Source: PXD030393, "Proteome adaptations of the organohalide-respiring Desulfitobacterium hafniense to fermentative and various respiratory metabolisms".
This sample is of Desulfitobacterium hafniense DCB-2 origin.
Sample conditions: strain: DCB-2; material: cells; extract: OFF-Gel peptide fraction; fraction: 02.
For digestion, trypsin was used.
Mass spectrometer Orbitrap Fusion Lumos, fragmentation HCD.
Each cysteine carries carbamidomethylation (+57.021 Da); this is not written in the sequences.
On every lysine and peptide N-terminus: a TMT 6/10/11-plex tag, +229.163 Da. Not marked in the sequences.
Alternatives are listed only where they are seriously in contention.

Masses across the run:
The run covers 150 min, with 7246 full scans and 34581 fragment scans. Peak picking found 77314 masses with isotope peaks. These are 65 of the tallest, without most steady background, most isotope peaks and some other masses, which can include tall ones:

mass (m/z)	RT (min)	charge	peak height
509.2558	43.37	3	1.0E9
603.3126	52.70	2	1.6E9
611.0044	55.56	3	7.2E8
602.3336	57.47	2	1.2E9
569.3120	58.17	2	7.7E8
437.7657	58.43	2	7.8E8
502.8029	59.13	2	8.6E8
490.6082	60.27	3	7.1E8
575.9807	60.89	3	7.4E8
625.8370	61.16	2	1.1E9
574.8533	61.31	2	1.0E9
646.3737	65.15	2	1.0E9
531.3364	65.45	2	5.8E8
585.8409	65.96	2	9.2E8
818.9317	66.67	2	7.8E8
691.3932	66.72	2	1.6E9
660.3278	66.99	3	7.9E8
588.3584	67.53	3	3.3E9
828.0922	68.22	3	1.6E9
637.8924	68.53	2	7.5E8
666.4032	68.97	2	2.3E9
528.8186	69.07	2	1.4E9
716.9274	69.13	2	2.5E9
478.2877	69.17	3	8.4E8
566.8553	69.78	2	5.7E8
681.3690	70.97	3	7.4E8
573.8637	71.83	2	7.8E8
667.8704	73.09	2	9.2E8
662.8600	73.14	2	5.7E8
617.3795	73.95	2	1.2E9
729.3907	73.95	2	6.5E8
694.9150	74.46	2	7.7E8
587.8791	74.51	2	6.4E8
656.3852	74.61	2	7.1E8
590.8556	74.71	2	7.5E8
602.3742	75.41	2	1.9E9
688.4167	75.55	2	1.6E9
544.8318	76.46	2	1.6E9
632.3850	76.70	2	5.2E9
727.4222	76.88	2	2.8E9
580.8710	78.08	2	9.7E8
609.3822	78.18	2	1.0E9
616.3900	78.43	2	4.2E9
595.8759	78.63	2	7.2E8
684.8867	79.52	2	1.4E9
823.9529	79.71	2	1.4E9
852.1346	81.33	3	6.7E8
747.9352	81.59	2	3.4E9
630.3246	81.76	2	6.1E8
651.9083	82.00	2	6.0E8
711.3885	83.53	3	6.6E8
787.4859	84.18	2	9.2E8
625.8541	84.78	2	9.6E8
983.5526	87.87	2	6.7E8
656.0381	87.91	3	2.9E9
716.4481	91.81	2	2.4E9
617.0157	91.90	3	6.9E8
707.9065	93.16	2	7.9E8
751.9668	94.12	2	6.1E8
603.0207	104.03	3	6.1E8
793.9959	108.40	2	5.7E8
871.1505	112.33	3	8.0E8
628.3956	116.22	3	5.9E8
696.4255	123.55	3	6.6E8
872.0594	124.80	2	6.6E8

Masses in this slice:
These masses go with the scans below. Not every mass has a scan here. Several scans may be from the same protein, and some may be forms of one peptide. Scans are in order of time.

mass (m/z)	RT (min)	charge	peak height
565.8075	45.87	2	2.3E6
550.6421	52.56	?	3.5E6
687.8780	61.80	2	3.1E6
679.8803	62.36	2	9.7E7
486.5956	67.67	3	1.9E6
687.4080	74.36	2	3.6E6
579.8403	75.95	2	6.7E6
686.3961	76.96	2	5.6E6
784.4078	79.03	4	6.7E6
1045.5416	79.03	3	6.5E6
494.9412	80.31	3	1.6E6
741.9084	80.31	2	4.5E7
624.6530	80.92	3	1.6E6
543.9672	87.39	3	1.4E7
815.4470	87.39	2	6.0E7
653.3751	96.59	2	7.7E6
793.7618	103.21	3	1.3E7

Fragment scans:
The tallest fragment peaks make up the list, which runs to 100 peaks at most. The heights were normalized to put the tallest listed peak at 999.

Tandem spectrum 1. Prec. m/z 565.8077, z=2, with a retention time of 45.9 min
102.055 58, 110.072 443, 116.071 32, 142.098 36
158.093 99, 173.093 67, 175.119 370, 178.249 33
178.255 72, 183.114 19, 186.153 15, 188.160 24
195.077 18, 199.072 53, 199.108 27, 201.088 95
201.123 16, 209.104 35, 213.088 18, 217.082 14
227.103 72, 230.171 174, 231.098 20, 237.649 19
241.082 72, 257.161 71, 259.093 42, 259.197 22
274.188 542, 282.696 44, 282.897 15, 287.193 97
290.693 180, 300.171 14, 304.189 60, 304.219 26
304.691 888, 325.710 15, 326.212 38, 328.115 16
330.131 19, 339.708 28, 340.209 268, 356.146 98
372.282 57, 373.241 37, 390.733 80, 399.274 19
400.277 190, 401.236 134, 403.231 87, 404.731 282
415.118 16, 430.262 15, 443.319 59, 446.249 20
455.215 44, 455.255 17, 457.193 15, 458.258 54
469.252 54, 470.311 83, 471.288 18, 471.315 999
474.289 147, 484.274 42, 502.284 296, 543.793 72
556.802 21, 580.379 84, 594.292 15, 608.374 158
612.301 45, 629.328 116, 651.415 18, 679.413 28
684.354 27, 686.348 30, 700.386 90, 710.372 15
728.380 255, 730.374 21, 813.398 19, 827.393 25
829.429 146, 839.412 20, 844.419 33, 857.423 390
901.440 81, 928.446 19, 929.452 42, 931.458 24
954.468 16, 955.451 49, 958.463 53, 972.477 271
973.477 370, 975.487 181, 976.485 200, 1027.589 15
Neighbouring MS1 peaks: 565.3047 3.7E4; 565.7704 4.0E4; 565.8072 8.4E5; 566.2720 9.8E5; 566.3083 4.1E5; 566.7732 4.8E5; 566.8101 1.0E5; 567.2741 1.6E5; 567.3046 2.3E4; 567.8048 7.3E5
Peak labels: {"175.119": "y1", "274.188": "y2", "403.231": "y3", "629.328": "y5", "730.374": "y6", "844.419": "y7", "287.193": "b1", "401.236": "b2", "502.284": "b3", "728.380": "b5", "857.423": "b6", "158.093": "y1-NH3", "257.161": "y2-NH3", "612.301": "y5-NH3", "827.393": "y7-NH3", "484.274": "b3-H2O", "710.372": "b5-H2O", "839.412": "b6-H2O", "259.197": "a1", "373.241": "a2", "474.289": "a3", "700.386": "a5", "829.429": "a6", "556.802": "parent-H2O(2+)", "356.146": "internal PEE", "455.215": "internal PEEV", "457.193": "internal TPEE", "102.055": "imm. E", "230.171": "tag ion"}
Peptide: GNTPEEVR (prob. 99%)

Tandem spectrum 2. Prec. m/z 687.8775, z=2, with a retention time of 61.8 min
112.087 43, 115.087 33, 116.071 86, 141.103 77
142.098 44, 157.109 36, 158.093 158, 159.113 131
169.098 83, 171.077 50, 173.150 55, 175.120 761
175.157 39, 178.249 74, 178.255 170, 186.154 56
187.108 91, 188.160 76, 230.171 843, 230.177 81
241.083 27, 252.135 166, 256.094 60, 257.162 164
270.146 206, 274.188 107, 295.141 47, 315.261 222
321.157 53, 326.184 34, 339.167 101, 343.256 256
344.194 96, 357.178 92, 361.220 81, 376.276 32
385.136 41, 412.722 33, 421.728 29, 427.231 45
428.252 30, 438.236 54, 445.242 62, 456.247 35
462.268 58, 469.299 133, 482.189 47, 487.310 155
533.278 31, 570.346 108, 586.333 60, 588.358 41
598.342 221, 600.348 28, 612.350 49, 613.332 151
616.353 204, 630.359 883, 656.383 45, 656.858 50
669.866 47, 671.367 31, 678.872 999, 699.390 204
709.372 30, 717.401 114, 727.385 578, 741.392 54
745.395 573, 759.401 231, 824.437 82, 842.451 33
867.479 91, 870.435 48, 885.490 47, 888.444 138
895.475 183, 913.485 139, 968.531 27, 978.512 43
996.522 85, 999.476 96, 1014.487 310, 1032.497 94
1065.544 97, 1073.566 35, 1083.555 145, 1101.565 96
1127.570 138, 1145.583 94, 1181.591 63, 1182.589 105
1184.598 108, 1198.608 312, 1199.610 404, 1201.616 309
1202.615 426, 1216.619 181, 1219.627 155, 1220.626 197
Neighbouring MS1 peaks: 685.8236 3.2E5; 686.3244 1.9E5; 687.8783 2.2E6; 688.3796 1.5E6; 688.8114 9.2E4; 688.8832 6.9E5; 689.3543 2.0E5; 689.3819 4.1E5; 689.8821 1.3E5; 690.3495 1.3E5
Peak labels: -
Peptide: not identified

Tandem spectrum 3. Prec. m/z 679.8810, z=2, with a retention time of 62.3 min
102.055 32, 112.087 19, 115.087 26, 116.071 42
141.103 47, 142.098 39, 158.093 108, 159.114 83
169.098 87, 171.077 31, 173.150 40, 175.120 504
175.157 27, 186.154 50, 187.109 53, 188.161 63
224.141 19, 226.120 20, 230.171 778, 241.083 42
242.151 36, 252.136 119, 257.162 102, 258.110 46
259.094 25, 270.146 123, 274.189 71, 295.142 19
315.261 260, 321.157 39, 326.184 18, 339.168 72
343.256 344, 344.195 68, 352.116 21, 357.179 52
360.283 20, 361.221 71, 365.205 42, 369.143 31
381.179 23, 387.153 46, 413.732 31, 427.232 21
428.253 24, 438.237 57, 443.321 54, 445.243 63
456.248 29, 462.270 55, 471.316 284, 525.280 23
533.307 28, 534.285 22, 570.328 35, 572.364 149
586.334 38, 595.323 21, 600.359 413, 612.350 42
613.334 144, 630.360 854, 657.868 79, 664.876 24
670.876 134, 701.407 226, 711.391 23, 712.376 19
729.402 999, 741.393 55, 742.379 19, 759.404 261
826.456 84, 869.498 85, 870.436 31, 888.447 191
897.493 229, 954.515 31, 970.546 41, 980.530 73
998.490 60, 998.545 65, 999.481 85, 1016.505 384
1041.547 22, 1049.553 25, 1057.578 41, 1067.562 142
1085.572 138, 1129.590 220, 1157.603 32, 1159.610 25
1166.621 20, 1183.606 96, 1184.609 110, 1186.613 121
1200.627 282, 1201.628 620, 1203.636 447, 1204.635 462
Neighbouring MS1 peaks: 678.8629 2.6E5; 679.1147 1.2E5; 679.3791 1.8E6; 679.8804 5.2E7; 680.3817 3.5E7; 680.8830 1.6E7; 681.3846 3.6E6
Peak labels: {"175.120": "y1", "274.189": "y2", "361.221": "y3", "462.270": "y4", "533.307": "y5", "630.360": "y6", "759.404": "y7", "888.447": "y8", "1016.505": "y9", "343.256": "b1", "471.316": "b2", "600.359": "b3", "729.402": "b4", "826.456": "b5", "897.493": "b6", "998.545": "b7", "1085.572": "b8", "158.093": "y1-NH3", "257.162": "y2-NH3", "344.195": "y3-NH3", "445.243": "y4-NH3", "612.350": "y6-H2O", "613.334": "y6-NH3", "741.393": "y7-H2O", "742.379": "y7-NH3", "870.436": "y8-H2O", "998.490": "y9-H2O", "999.481": "y9-NH3", "711.391": "b4-H2O", "712.376": "b4-NH3", "980.530": "b7-H2O", "1067.562": "b8-H2O", "315.261": "a1", "443.321": "a2", "572.364": "a3", "701.407": "a4", "869.498": "a6", "970.546": "a7", "1057.578": "a8", "670.876": "parent-H2O(2+)", "141.103": "internal PA-CO", "159.114": "internal SV-CO", "169.098": "internal PA", "187.109": "internal SV", "241.083": "internal EE-H2O", "252.136": "internal PAT-H2O", "258.110": "internal QE", "259.094": "internal EE", "270.146": "internal PAT", "357.179": "internal PATS", "369.143": "internal QEE-H2O", "387.153": "internal QEE", "456.248": "internal PATSV", "102.055": "imm. E", "112.087": "imm. R-NH3", "230.171": "tag ion"}
Peptide: LQEEPATSVR (prob. 99%)

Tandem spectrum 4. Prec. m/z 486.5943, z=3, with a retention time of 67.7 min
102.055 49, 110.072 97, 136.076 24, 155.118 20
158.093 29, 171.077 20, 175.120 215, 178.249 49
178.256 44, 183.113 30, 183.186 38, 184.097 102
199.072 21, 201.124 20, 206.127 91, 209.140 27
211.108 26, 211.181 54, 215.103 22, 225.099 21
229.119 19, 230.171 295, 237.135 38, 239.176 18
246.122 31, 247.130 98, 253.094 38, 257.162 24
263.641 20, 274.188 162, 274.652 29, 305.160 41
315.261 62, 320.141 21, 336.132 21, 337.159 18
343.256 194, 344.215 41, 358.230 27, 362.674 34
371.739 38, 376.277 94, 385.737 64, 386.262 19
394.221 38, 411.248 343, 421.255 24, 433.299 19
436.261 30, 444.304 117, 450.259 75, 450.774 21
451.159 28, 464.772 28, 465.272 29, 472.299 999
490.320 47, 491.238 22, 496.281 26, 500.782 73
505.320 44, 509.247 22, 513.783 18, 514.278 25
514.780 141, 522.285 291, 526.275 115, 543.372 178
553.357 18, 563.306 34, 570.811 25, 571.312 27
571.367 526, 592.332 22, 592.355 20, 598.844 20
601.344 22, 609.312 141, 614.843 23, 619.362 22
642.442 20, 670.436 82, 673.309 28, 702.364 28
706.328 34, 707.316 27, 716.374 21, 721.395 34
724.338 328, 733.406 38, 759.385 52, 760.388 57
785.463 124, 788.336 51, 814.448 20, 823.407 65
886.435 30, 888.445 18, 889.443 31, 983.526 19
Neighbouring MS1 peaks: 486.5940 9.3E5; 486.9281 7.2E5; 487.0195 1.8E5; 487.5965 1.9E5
Peak labels: {"175.120": "y1", "274.188": "y2", "411.248": "y3", "206.127": "y3(2+)", "526.275": "y4", "263.641": "y4(2+)", "673.309": "y5", "337.159": "y5(2+)", "788.336": "y6", "343.256": "b1", "472.299": "b2", "571.367": "b3", "670.436": "b4", "785.463": "b5", "158.093": "y1-NH3", "257.162": "y2-NH3", "394.221": "y3-NH3", "509.247": "y4-NH3", "609.312": "y5-CH4SO", "305.160": "y5-CH4SO(2+)", "724.338": "y6-CH4SO", "823.407": "y7-CH4SO", "553.357": "b3-H2O", "983.526": "b7-CH4SO", "315.261": "a1", "444.304": "a2", "543.372": "a3", "642.442": "a4", "201.124": "internal EV-CO", "209.140": "internal HV-CO", "211.108": "internal EV-H2O", "215.103": "internal VD", "225.099": "internal DH-CO", "229.119": "internal EV", "237.135": "internal HV", "253.094": "internal DH", "102.055": "imm. E", "110.072": "imm. H", "230.171": "tag ion"}
Peptide: LEVVDM(ox)DHVR (prob. 99%)

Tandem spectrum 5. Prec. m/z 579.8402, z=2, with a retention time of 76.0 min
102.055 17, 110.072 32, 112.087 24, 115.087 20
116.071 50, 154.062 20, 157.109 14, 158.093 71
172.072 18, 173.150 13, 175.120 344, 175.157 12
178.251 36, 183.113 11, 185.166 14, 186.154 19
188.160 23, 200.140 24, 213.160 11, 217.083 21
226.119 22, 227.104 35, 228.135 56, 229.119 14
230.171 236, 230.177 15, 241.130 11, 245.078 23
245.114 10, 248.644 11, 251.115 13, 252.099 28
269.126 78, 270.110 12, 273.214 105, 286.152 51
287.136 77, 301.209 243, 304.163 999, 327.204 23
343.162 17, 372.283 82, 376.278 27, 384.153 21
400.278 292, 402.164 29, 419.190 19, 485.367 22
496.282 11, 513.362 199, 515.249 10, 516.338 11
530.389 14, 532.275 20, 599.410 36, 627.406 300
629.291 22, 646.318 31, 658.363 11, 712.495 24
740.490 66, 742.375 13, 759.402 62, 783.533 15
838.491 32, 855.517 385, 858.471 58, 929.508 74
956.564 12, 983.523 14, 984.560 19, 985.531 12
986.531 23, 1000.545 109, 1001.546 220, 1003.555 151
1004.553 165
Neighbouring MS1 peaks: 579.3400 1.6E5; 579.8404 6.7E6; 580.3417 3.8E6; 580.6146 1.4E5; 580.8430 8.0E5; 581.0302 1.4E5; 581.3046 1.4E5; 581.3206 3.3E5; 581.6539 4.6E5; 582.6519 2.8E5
Peak labels: {"175.120": "y1", "304.163": "y2", "419.190": "y3", "532.275": "y4", "646.318": "y5", "759.402": "y6", "858.471": "y7", "301.209": "b1", "400.278": "b2", "513.362": "b3", "627.406": "b4", "740.490": "b5", "855.517": "b6", "984.560": "b7", "157.109": "y1-H2O", "158.093": "y1-NH3", "286.152": "y2-H2O", "287.136": "y2-NH3", "402.164": "y3-NH3", "515.249": "y4-NH3", "629.291": "y5-NH3", "742.375": "y6-NH3", "838.491": "b6-NH3", "273.214": "a1", "372.283": "a2", "485.367": "a3", "599.410": "a4", "712.495": "a5", "956.564": "a7", "185.166": "internal VL-CO", "200.140": "internal LN-CO", "213.160": "internal VL", "217.083": "internal DE-CO", "228.135": "internal LN", "229.119": "internal LD", "245.078": "internal DE", "327.204": "internal VLN", "343.162": "internal NLD", "102.055": "imm. E", "112.087": "imm. R-NH3", "230.171": "tag ion"}
Peptide: AVLNLDER (prob. 99%)

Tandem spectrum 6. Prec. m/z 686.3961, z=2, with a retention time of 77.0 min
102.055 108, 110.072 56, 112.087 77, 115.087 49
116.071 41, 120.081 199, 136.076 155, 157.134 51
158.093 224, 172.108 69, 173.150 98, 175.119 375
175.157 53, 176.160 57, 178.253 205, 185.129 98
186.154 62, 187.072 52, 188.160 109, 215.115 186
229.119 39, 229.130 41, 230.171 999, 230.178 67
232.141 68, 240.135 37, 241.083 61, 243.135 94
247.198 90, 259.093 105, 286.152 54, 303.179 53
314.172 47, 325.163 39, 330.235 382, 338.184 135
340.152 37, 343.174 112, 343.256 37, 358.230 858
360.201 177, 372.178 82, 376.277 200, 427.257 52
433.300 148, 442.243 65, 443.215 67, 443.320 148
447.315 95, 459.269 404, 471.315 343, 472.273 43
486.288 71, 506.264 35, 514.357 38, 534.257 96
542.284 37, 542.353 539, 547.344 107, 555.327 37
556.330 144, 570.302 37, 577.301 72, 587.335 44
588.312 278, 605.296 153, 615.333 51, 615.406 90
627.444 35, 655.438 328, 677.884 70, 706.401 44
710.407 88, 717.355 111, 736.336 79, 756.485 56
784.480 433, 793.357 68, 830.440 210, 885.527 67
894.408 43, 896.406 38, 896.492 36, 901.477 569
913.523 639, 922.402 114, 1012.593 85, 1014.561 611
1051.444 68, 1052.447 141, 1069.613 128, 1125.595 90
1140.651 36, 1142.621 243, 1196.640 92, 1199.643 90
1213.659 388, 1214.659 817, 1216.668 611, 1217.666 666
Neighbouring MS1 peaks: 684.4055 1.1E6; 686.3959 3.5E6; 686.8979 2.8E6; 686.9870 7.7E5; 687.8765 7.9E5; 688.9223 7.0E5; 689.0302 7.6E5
Peak labels: {"175.119": "y1", "232.141": "y2", "303.179": "y3", "360.201": "y4", "459.269": "y5", "588.312": "y6", "717.355": "y7", "830.440": "y8", "901.477": "y9", "1014.561": "y10", "358.230": "b1", "471.315": "b2", "542.353": "b3", "655.438": "b4", "784.480": "b5", "913.523": "b6", "1012.593": "b7", "1069.613": "b8", "1140.651": "b9", "158.093": "y1-NH3", "215.115": "y2-NH3", "286.152": "y3-NH3", "343.174": "y4-NH3", "442.243": "y5-NH3", "570.302": "y6-H2O", "896.492": "b6-NH3", "330.235": "a1", "443.320": "a2", "514.357": "a3", "627.444": "a4", "756.485": "a5", "885.527": "a6", "677.884": "parent-NH3(2+)", "157.134": "internal IA-CO", "185.129": "internal IA", "229.119": "internal EV", "241.083": "internal EE-H2O", "243.135": "internal LE", "259.093": "internal EE", "314.172": "internal ALE", "372.178": "internal LEE", "427.257": "internal IALE", "443.215": "internal ALEE", "102.055": "imm. E", "112.087": "imm. R-NH3", "230.171": "tag ion"}
Peptide: QIALEEVGAGR (prob. 99%)

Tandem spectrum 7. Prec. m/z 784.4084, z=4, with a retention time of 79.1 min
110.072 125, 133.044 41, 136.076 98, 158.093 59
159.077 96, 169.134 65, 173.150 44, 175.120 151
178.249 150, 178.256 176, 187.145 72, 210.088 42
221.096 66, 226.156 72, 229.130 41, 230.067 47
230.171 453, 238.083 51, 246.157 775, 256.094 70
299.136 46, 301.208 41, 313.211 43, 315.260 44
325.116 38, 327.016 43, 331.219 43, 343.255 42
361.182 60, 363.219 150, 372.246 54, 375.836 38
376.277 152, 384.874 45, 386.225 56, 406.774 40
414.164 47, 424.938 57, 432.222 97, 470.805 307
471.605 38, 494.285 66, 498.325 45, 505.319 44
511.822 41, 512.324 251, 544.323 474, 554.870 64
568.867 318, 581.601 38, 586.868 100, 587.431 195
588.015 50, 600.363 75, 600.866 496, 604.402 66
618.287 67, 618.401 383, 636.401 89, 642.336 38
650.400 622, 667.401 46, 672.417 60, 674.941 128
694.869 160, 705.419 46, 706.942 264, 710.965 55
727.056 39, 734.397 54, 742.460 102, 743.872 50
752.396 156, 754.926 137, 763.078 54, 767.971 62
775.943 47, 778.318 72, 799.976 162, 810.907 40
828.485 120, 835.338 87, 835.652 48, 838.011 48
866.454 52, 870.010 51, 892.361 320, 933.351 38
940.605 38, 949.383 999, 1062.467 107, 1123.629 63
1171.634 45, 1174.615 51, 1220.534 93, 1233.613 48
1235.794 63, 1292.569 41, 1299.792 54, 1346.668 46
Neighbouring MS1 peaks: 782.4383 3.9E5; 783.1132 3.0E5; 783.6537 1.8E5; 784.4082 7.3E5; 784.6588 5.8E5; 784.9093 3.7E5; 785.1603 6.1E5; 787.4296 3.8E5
Peak labels: {"175.120": "y1", "246.157": "y2", "361.182": "y3", "432.222": "y4", "618.287": "y6", "778.318": "y7", "835.338": "y8", "892.361": "y9", "949.383": "y10", "1062.467": "y11", "1220.534": "y13", "587.431": "b1", "406.774": "b4(2+)", "940.605": "b5", "470.805": "b5(2+)", "544.323": "b6(2+)", "600.866": "b7(2+)", "1299.792": "b8", "650.400": "b8(2+)", "706.942": "b9(2+)", "742.460": "b10(2+)", "799.976": "b11(2+)", "828.485": "b12(2+)", "158.093": "y1-NH3", "229.130": "y2-NH3", "1235.794": "b8-CH4SO", "870.010": "b13-H2O(2+)", "159.077": "internal GT", "133.044": "imm. C(cam)", "230.171": "tag ion"}
Peptide: KPGAQM(ox)LVLADGTSAGTIGGGCGEADAR (prob. 99%)

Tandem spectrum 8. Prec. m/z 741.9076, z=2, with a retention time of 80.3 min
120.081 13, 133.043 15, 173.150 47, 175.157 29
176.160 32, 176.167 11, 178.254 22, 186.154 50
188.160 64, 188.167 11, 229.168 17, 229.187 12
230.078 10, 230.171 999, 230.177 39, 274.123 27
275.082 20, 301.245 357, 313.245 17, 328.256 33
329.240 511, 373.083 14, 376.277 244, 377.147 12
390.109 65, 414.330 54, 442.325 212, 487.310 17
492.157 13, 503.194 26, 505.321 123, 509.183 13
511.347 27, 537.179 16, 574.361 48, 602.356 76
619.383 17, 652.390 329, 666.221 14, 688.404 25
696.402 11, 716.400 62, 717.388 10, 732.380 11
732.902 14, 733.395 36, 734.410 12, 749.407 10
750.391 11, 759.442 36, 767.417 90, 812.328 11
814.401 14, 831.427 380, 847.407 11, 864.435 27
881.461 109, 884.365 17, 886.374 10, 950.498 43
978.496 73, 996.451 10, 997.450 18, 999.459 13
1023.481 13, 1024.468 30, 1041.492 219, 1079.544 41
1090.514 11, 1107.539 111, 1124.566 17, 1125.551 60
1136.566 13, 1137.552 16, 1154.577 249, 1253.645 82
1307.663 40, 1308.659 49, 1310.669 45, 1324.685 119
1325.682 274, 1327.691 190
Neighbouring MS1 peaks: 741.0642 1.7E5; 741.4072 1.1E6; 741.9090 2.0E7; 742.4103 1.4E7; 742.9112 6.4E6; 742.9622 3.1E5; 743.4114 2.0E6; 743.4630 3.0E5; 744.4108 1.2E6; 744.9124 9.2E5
Peak labels: {"376.277": "y1", "505.321": "y2", "652.390": "y3", "767.417": "y4", "881.461": "y5", "1041.492": "y6", "1154.577": "y7", "329.240": "b1", "442.325": "b2", "602.356": "b3", "716.400": "b4", "831.427": "b5", "978.496": "b6", "1107.539": "b7", "487.310": "y2-H2O", "749.407": "y4-H2O", "750.391": "y4-NH3", "864.435": "y5-NH3", "1023.481": "y6-H2O", "1024.468": "y6-NH3", "1136.566": "y7-H2O", "1137.552": "y7-NH3", "814.401": "b5-NH3", "1090.514": "b7-NH3", "301.245": "a1", "414.330": "a2", "574.361": "a3", "688.404": "a4", "950.498": "a6", "1079.544": "a7", "732.902": "parent-H2O(2+)", "733.395": "parent-NH3(2+)", "230.078": "internal ND", "274.123": "internal IC", "275.082": "internal CN", "377.147": "internal NDF", "390.109": "internal CND", "503.194": "internal ICND", "537.179": "internal CNDF", "120.081": "imm. F", "133.043": "imm. C(cam)", "230.171": "tag ion"}
Peptide: VICNDFEK (prob. 99%)

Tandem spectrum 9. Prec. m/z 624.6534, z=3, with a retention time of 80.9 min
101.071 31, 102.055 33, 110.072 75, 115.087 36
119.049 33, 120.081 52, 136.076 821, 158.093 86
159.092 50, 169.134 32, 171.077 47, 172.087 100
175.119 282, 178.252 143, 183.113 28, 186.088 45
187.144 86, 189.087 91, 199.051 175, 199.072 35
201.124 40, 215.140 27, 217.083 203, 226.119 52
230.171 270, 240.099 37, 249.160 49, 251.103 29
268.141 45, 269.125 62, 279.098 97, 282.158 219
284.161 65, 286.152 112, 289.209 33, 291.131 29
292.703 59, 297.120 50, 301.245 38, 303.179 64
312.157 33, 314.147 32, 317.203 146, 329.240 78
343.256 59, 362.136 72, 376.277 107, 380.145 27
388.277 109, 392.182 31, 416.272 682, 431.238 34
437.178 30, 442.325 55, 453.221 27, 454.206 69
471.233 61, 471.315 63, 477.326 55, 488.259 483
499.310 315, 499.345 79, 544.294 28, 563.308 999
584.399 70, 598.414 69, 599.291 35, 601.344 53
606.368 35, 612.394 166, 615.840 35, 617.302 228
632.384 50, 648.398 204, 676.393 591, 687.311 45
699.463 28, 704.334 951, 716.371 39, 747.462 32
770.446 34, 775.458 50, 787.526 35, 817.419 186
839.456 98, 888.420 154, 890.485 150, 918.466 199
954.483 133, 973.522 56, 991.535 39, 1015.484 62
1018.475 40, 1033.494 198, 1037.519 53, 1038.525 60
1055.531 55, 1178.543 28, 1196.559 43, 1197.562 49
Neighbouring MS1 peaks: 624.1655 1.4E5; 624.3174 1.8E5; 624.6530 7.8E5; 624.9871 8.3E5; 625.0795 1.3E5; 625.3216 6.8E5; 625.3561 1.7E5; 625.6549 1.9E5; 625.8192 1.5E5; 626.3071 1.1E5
Peak labels: {"175.119": "y1", "303.179": "y2", "431.238": "y3", "488.259": "y4", "617.302": "y5", "704.334": "y6", "817.419": "y7", "918.466": "y8", "1033.494": "y9", "1196.559": "y10", "317.203": "b1", "416.272": "b2", "563.308": "b3", "676.393": "b4", "839.456": "b5", "954.483": "b6", "1055.531": "b7", "158.093": "y1-NH3", "286.152": "y2-NH3", "471.233": "y4-NH3", "599.291": "y5-H2O", "687.311": "y6-NH3", "1015.484": "y9-H2O", "1178.543": "y10-H2O", "499.310": "b3-CH4SO", "612.394": "b4-CH4SO", "775.458": "b5-CH4SO", "890.485": "b6-CH4SO", "991.535": "b7-CH4SO", "1037.519": "b7-H2O", "289.209": "a1", "388.277": "a2", "648.398": "a4", "183.113": "internal LS-H2O", "186.088": "internal GQ", "187.144": "internal TL-CO", "189.087": "internal DT-CO", "199.072": "internal DT-H2O", "201.124": "internal LS", "215.140": "internal TL", "217.083": "internal DT", "251.103": "internal YD-CO", "279.098": "internal YD", "314.147": "internal GQQ", "362.136": "internal YDT-H2O", "380.145": "internal YDT", "392.182": "internal IYD", "101.071": "imm. Q", "102.055": "imm. E", "136.076": "imm. Y", "230.171": "tag ion", "1038.525": "b7-H2O+i", "1197.562": "y10+i"}
Peptide: SVM(ox)IYDTLSEGQQR (prob. 99%)

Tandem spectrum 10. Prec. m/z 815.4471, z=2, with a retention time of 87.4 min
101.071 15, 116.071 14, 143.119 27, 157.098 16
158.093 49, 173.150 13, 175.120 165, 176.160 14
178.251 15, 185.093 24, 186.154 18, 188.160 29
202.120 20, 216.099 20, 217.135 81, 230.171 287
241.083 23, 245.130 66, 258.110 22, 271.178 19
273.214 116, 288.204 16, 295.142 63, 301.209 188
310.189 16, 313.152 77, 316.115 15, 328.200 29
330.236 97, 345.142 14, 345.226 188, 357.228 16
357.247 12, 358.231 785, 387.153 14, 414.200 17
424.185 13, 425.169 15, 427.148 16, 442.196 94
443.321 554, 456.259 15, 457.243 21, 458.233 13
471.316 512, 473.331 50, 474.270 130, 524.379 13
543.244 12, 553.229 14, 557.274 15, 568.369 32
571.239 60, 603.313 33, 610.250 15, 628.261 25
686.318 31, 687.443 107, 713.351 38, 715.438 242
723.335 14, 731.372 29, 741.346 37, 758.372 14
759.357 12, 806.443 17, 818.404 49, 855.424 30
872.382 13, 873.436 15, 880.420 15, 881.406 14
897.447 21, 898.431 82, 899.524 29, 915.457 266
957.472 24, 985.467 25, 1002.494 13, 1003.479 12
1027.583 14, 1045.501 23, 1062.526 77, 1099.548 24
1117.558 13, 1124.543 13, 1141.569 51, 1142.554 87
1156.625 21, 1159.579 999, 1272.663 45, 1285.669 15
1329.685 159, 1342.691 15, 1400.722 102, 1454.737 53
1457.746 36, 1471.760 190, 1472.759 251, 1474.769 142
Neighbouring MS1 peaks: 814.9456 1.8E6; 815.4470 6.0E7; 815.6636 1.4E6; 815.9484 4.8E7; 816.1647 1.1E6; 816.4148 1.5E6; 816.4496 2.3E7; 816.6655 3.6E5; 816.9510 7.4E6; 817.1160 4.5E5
Peak labels: {"175.120": "y1", "288.204": "y2", "345.226": "y3", "474.270": "y4", "603.313": "y5", "731.372": "y6", "818.404": "y7", "915.457": "y8", "458.233": "y8(2+)", "1062.526": "y9", "1159.579": "y10", "1272.663": "y11", "1329.685": "y12", "301.209": "b1", "358.231": "b2", "471.316": "b3", "568.369": "b4", "715.438": "b5", "899.524": "b7", "1027.583": "b8", "1156.625": "b9", "1285.669": "b10", "1342.691": "b11", "158.093": "y1-NH3", "271.178": "y2-NH3", "328.200": "y3-NH3", "456.259": "y4-H2O", "457.243": "y4-NH3", "897.447": "y8-H2O", "898.431": "y8-NH3", "1045.501": "y9-NH3", "1141.569": "y10-H2O", "1142.554": "y10-NH3", "273.214": "a1", "330.236": "a2", "443.321": "a3", "687.443": "a5", "806.443": "parent-H2O(2+)", "157.098": "internal PS-CO", "185.093": "internal PS", "216.099": "internal SQ", "217.135": "internal PF-CO", "245.130": "internal PF", "258.110": "internal QE", "295.142": "internal PSQ-H2O", "313.152": "internal PSQ", "316.115": "internal EEG", "345.142": "internal SQE", "387.153": "internal QEE", "442.196": "internal PSQE", "557.274": "internal PFPSQ", "571.239": "internal PSQEE", "628.261": "internal PSQEEG", "686.318": "internal PFPSQE", "101.071": "imm. Q", "230.171": "tag ion"}
Peptide: AGIPFPSQEEGLR (prob. 99%)

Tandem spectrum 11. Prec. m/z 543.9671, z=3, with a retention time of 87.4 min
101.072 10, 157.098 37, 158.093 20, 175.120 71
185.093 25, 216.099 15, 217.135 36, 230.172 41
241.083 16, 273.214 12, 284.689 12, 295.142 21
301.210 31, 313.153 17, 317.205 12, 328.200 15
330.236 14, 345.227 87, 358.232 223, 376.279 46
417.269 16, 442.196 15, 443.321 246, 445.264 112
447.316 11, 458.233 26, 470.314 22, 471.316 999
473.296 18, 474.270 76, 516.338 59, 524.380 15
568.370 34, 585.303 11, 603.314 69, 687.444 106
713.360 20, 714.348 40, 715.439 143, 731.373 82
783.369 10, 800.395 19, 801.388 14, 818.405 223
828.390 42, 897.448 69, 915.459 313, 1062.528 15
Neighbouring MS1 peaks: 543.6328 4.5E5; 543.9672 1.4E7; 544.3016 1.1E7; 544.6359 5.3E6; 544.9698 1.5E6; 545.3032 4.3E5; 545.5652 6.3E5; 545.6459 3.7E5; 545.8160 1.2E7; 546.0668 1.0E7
The same neutral mass as scan 10, at another charge and at about the same time. Shared peaks include that scan's y3, y4, y5, y6, y7, y8, y8(2+) and y9.
Peak labels: {"175.120": "y1", "345.227": "y3", "474.270": "y4", "603.314": "y5", "731.373": "y6", "818.405": "y7", "915.459": "y8", "458.233": "y8(2+)", "1062.528": "y9", "301.210": "b1", "358.232": "b2", "471.316": "b3", "568.370": "b4", "715.439": "b5", "158.093": "y1-NH3", "328.200": "y3-NH3", "585.303": "y5-H2O", "713.360": "y6-H2O", "714.348": "y6-NH3", "800.395": "y7-H2O", "897.448": "y8-H2O", "273.214": "a1", "330.236": "a2", "443.321": "a3", "687.444": "a5", "157.098": "internal PS-CO", "185.093": "internal PS", "216.099": "internal SQ", "295.142": "internal PSQ-H2O", "313.153": "internal PSQ", "442.196": "internal PSQE", "101.072": "imm. Q", "230.172": "tag ion"}
Peptide: AGIPFPSQEEGLR (prob. 99%)

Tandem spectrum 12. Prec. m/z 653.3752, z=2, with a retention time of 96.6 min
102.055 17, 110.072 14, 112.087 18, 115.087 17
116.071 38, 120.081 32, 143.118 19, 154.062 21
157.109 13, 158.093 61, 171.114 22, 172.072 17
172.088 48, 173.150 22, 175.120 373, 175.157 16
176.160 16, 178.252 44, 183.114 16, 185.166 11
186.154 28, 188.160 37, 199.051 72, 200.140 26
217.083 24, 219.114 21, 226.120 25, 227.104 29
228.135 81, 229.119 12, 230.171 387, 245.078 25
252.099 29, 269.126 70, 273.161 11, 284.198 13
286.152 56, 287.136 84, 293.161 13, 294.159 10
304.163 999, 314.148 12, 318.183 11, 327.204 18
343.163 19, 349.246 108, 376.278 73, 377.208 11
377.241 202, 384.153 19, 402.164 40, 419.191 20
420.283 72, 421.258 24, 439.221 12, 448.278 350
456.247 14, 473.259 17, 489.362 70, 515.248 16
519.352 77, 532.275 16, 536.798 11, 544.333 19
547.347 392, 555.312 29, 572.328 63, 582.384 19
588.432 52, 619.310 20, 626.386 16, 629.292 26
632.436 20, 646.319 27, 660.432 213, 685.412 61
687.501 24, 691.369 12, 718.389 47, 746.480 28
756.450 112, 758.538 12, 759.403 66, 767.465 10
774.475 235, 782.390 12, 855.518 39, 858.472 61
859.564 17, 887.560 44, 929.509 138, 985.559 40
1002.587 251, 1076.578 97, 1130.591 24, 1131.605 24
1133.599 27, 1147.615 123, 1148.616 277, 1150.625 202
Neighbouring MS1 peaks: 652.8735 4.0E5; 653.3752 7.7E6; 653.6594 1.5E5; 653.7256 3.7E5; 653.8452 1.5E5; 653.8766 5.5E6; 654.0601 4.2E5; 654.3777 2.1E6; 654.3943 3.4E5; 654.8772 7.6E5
Compared with scan 5, this peptide measures about 147.07 Da heavier. Shared peaks include that scan's y1, y2, y3, y4, y5, y6 and y7. Moved by the same mass: scan 5's b1 to 448.278 (b2 here), b2 to 547.347 (b3 here), b3 to 660.432 (b4 here), b4 to 774.475 (b5 here), b5 to 887.560 (b6 here).
Peak labels: {"175.120": "y1", "304.163": "y2", "419.191": "y3", "532.275": "y4", "646.319": "y5", "759.403": "y6", "858.472": "y7", "929.509": "y8", "377.241": "b1", "448.278": "b2", "547.347": "b3", "660.432": "b4", "774.475": "b5", "887.560": "b6", "1002.587": "b7", "157.109": "y1-H2O", "158.093": "y1-NH3", "286.152": "y2-H2O", "287.136": "y2-NH3", "402.164": "y3-NH3", "515.248": "y4-NH3", "629.292": "y5-NH3", "985.559": "b7-NH3", "349.246": "a1", "420.283": "a2", "519.352": "a3", "632.436": "a4", "746.480": "a5", "859.564": "a6", "143.118": "internal AV-CO", "171.114": "internal AV", "200.140": "internal LN-CO", "217.083": "internal DE-CO", "228.135": "internal LN", "229.119": "internal LD", "245.078": "internal DE", "284.198": "internal AVL", "327.204": "internal VLN", "343.163": "internal NLD", "456.247": "internal LNLD", "102.055": "imm. E", "112.087": "imm. R-NH3", "120.081": "imm. F", "230.171": "tag ion"}
Peptide: FAVLNLDER (prob. 99%)

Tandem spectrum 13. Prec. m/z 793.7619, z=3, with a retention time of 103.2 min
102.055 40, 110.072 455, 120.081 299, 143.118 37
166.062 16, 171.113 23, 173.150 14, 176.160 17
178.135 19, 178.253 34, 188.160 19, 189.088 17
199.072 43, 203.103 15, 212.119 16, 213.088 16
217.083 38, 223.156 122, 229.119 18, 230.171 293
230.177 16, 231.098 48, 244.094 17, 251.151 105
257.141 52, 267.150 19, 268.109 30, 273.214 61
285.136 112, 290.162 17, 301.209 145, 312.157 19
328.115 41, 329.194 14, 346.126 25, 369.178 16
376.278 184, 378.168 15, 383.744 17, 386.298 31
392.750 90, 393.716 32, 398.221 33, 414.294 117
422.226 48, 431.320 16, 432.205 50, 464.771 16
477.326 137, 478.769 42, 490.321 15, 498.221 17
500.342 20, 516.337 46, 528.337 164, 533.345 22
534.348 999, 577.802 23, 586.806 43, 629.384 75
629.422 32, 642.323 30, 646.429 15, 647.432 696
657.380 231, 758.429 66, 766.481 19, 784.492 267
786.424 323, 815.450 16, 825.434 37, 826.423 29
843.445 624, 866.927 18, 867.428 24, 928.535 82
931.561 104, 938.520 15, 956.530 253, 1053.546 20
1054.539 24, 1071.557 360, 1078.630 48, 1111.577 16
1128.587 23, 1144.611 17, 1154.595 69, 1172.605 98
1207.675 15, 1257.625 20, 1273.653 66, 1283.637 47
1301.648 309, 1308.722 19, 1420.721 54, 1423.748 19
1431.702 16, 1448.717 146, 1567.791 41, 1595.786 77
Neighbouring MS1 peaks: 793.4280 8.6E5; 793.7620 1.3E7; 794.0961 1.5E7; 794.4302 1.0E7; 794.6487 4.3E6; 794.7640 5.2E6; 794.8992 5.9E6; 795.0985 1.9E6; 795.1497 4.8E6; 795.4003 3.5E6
Peak labels: {"376.278": "y1", "477.326": "y2", "534.348": "y3", "647.432": "y4", "784.492": "y5", "392.750": "y5(2+)", "931.561": "y6", "1078.630": "y7", "1207.675": "y8", "1308.722": "y9", "1423.748": "y10", "301.209": "b1", "414.294": "b2", "528.337": "b3", "657.380": "b4", "786.424": "b5", "843.445": "b6", "956.530": "b7", "1071.557": "b8", "1172.605": "b9", "1301.648": "b10", "1448.717": "b11", "1595.786": "b12", "866.927": "b13(2+)", "516.337": "y3-H2O", "629.422": "y4-H2O", "766.481": "y5-H2O", "383.744": "y5-H2O(2+)", "825.434": "b6-H2O", "826.423": "b6-NH3", "938.520": "b7-H2O", "1053.546": "b8-H2O", "1054.539": "b8-NH3", "1154.595": "b9-H2O", "1283.637": "b10-H2O", "1431.702": "b11-NH3", "273.214": "a1", "386.298": "a2", "500.342": "a3", "629.384": "a4", "758.429": "a5", "815.450": "a6", "928.535": "a7", "1144.611": "a9", "1273.653": "a10", "1420.721": "a11", "1567.791": "a12", "143.118": "internal GI-CO", "171.113": "internal GI", "189.088": "internal DT-CO", "199.072": "internal DT-H2O", "203.103": "internal TE-CO", "213.088": "internal TE-H2O", "217.083": "internal DT", "223.156": "internal HL-CO", "229.119": "internal ID", "231.098": "internal TE", "244.094": "internal NE", "251.151": "internal HL", "257.141": "internal FH-CO", "285.136": "internal FH", "328.115": "internal DTE-H2O", "346.126": "internal DTE", "378.168": "internal TEF", "398.221": "internal FHL", "432.205": "internal FFH", "102.055": "imm. E", "110.072": "imm. H", "120.081": "imm. F", "230.171": "tag ion", "867.428": "b13(2+)+i"}
Peptide: ALNEEGIDTEFFHLGTK (prob. 99%)

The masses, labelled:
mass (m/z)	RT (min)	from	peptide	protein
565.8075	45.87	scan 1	GNTPEEVR	NADPH-dependent FMN reductase (B8FVA6)
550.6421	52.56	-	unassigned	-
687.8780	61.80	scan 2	unassigned	-
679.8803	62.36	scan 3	LQEEPATSVR	Xanthine dehydrogenase (B8G0A0)
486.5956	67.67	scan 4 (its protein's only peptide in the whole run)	LEVVDM(ox)DHVR	Uncharacterized protein (B8FWZ6) (rests on one peptide)
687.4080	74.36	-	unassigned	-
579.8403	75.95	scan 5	AVLNLDER	Xanthine dehydrogenase (B8G0A0)
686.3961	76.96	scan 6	QIALEEVGAGR	Xanthine dehydrogenase (B8G0A0)
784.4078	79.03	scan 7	KPGAQM(ox)LVLADGTSAGTIGGGCGEADAR	Xanthine dehydrogenase (B8G0A0)
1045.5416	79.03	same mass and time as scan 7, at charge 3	KPGAQM(ox)LVLADGTSAGTIGGGCGEADAR	Xanthine dehydrogenase (B8G0A0)
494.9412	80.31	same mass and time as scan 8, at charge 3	VICNDFEK	Xanthine dehydrogenase (B8G0A0)
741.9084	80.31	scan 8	VICNDFEK	Xanthine dehydrogenase (B8G0A0)
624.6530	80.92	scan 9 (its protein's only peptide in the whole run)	SVM(ox)IYDTLSEGQQR	ABC transporter related (B8FYX5) (rests on one peptide)
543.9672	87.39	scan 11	AGIPFPSQEEGLR	NADPH-dependent FMN reductase (B8FVA6)
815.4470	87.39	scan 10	AGIPFPSQEEGLR	NADPH-dependent FMN reductase (B8FVA6)
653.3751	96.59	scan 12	FAVLNLDER	Xanthine dehydrogenase (B8G0A0)
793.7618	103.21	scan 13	ALNEEGIDTEFFHLGTK	NADPH-dependent FMN reductase (B8FVA6)

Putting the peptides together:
- Scans 1, 10, 11 and 13: 3 peptides of NADPH-dependent FMN reductase (Dhaf_2588, B8FVA6). These scans cover residues 26-42, 157-164 and 193-205 of its 210 residues.
- Scans 3, 5, 6, 7, 8 and 12: 6 peptides of Xanthine dehydrogenase (Dhaf_3138, B8G0A0). These scans cover residues 34-61, 164-174, 179-187, 256-263 and 379-388 of its 398 residues.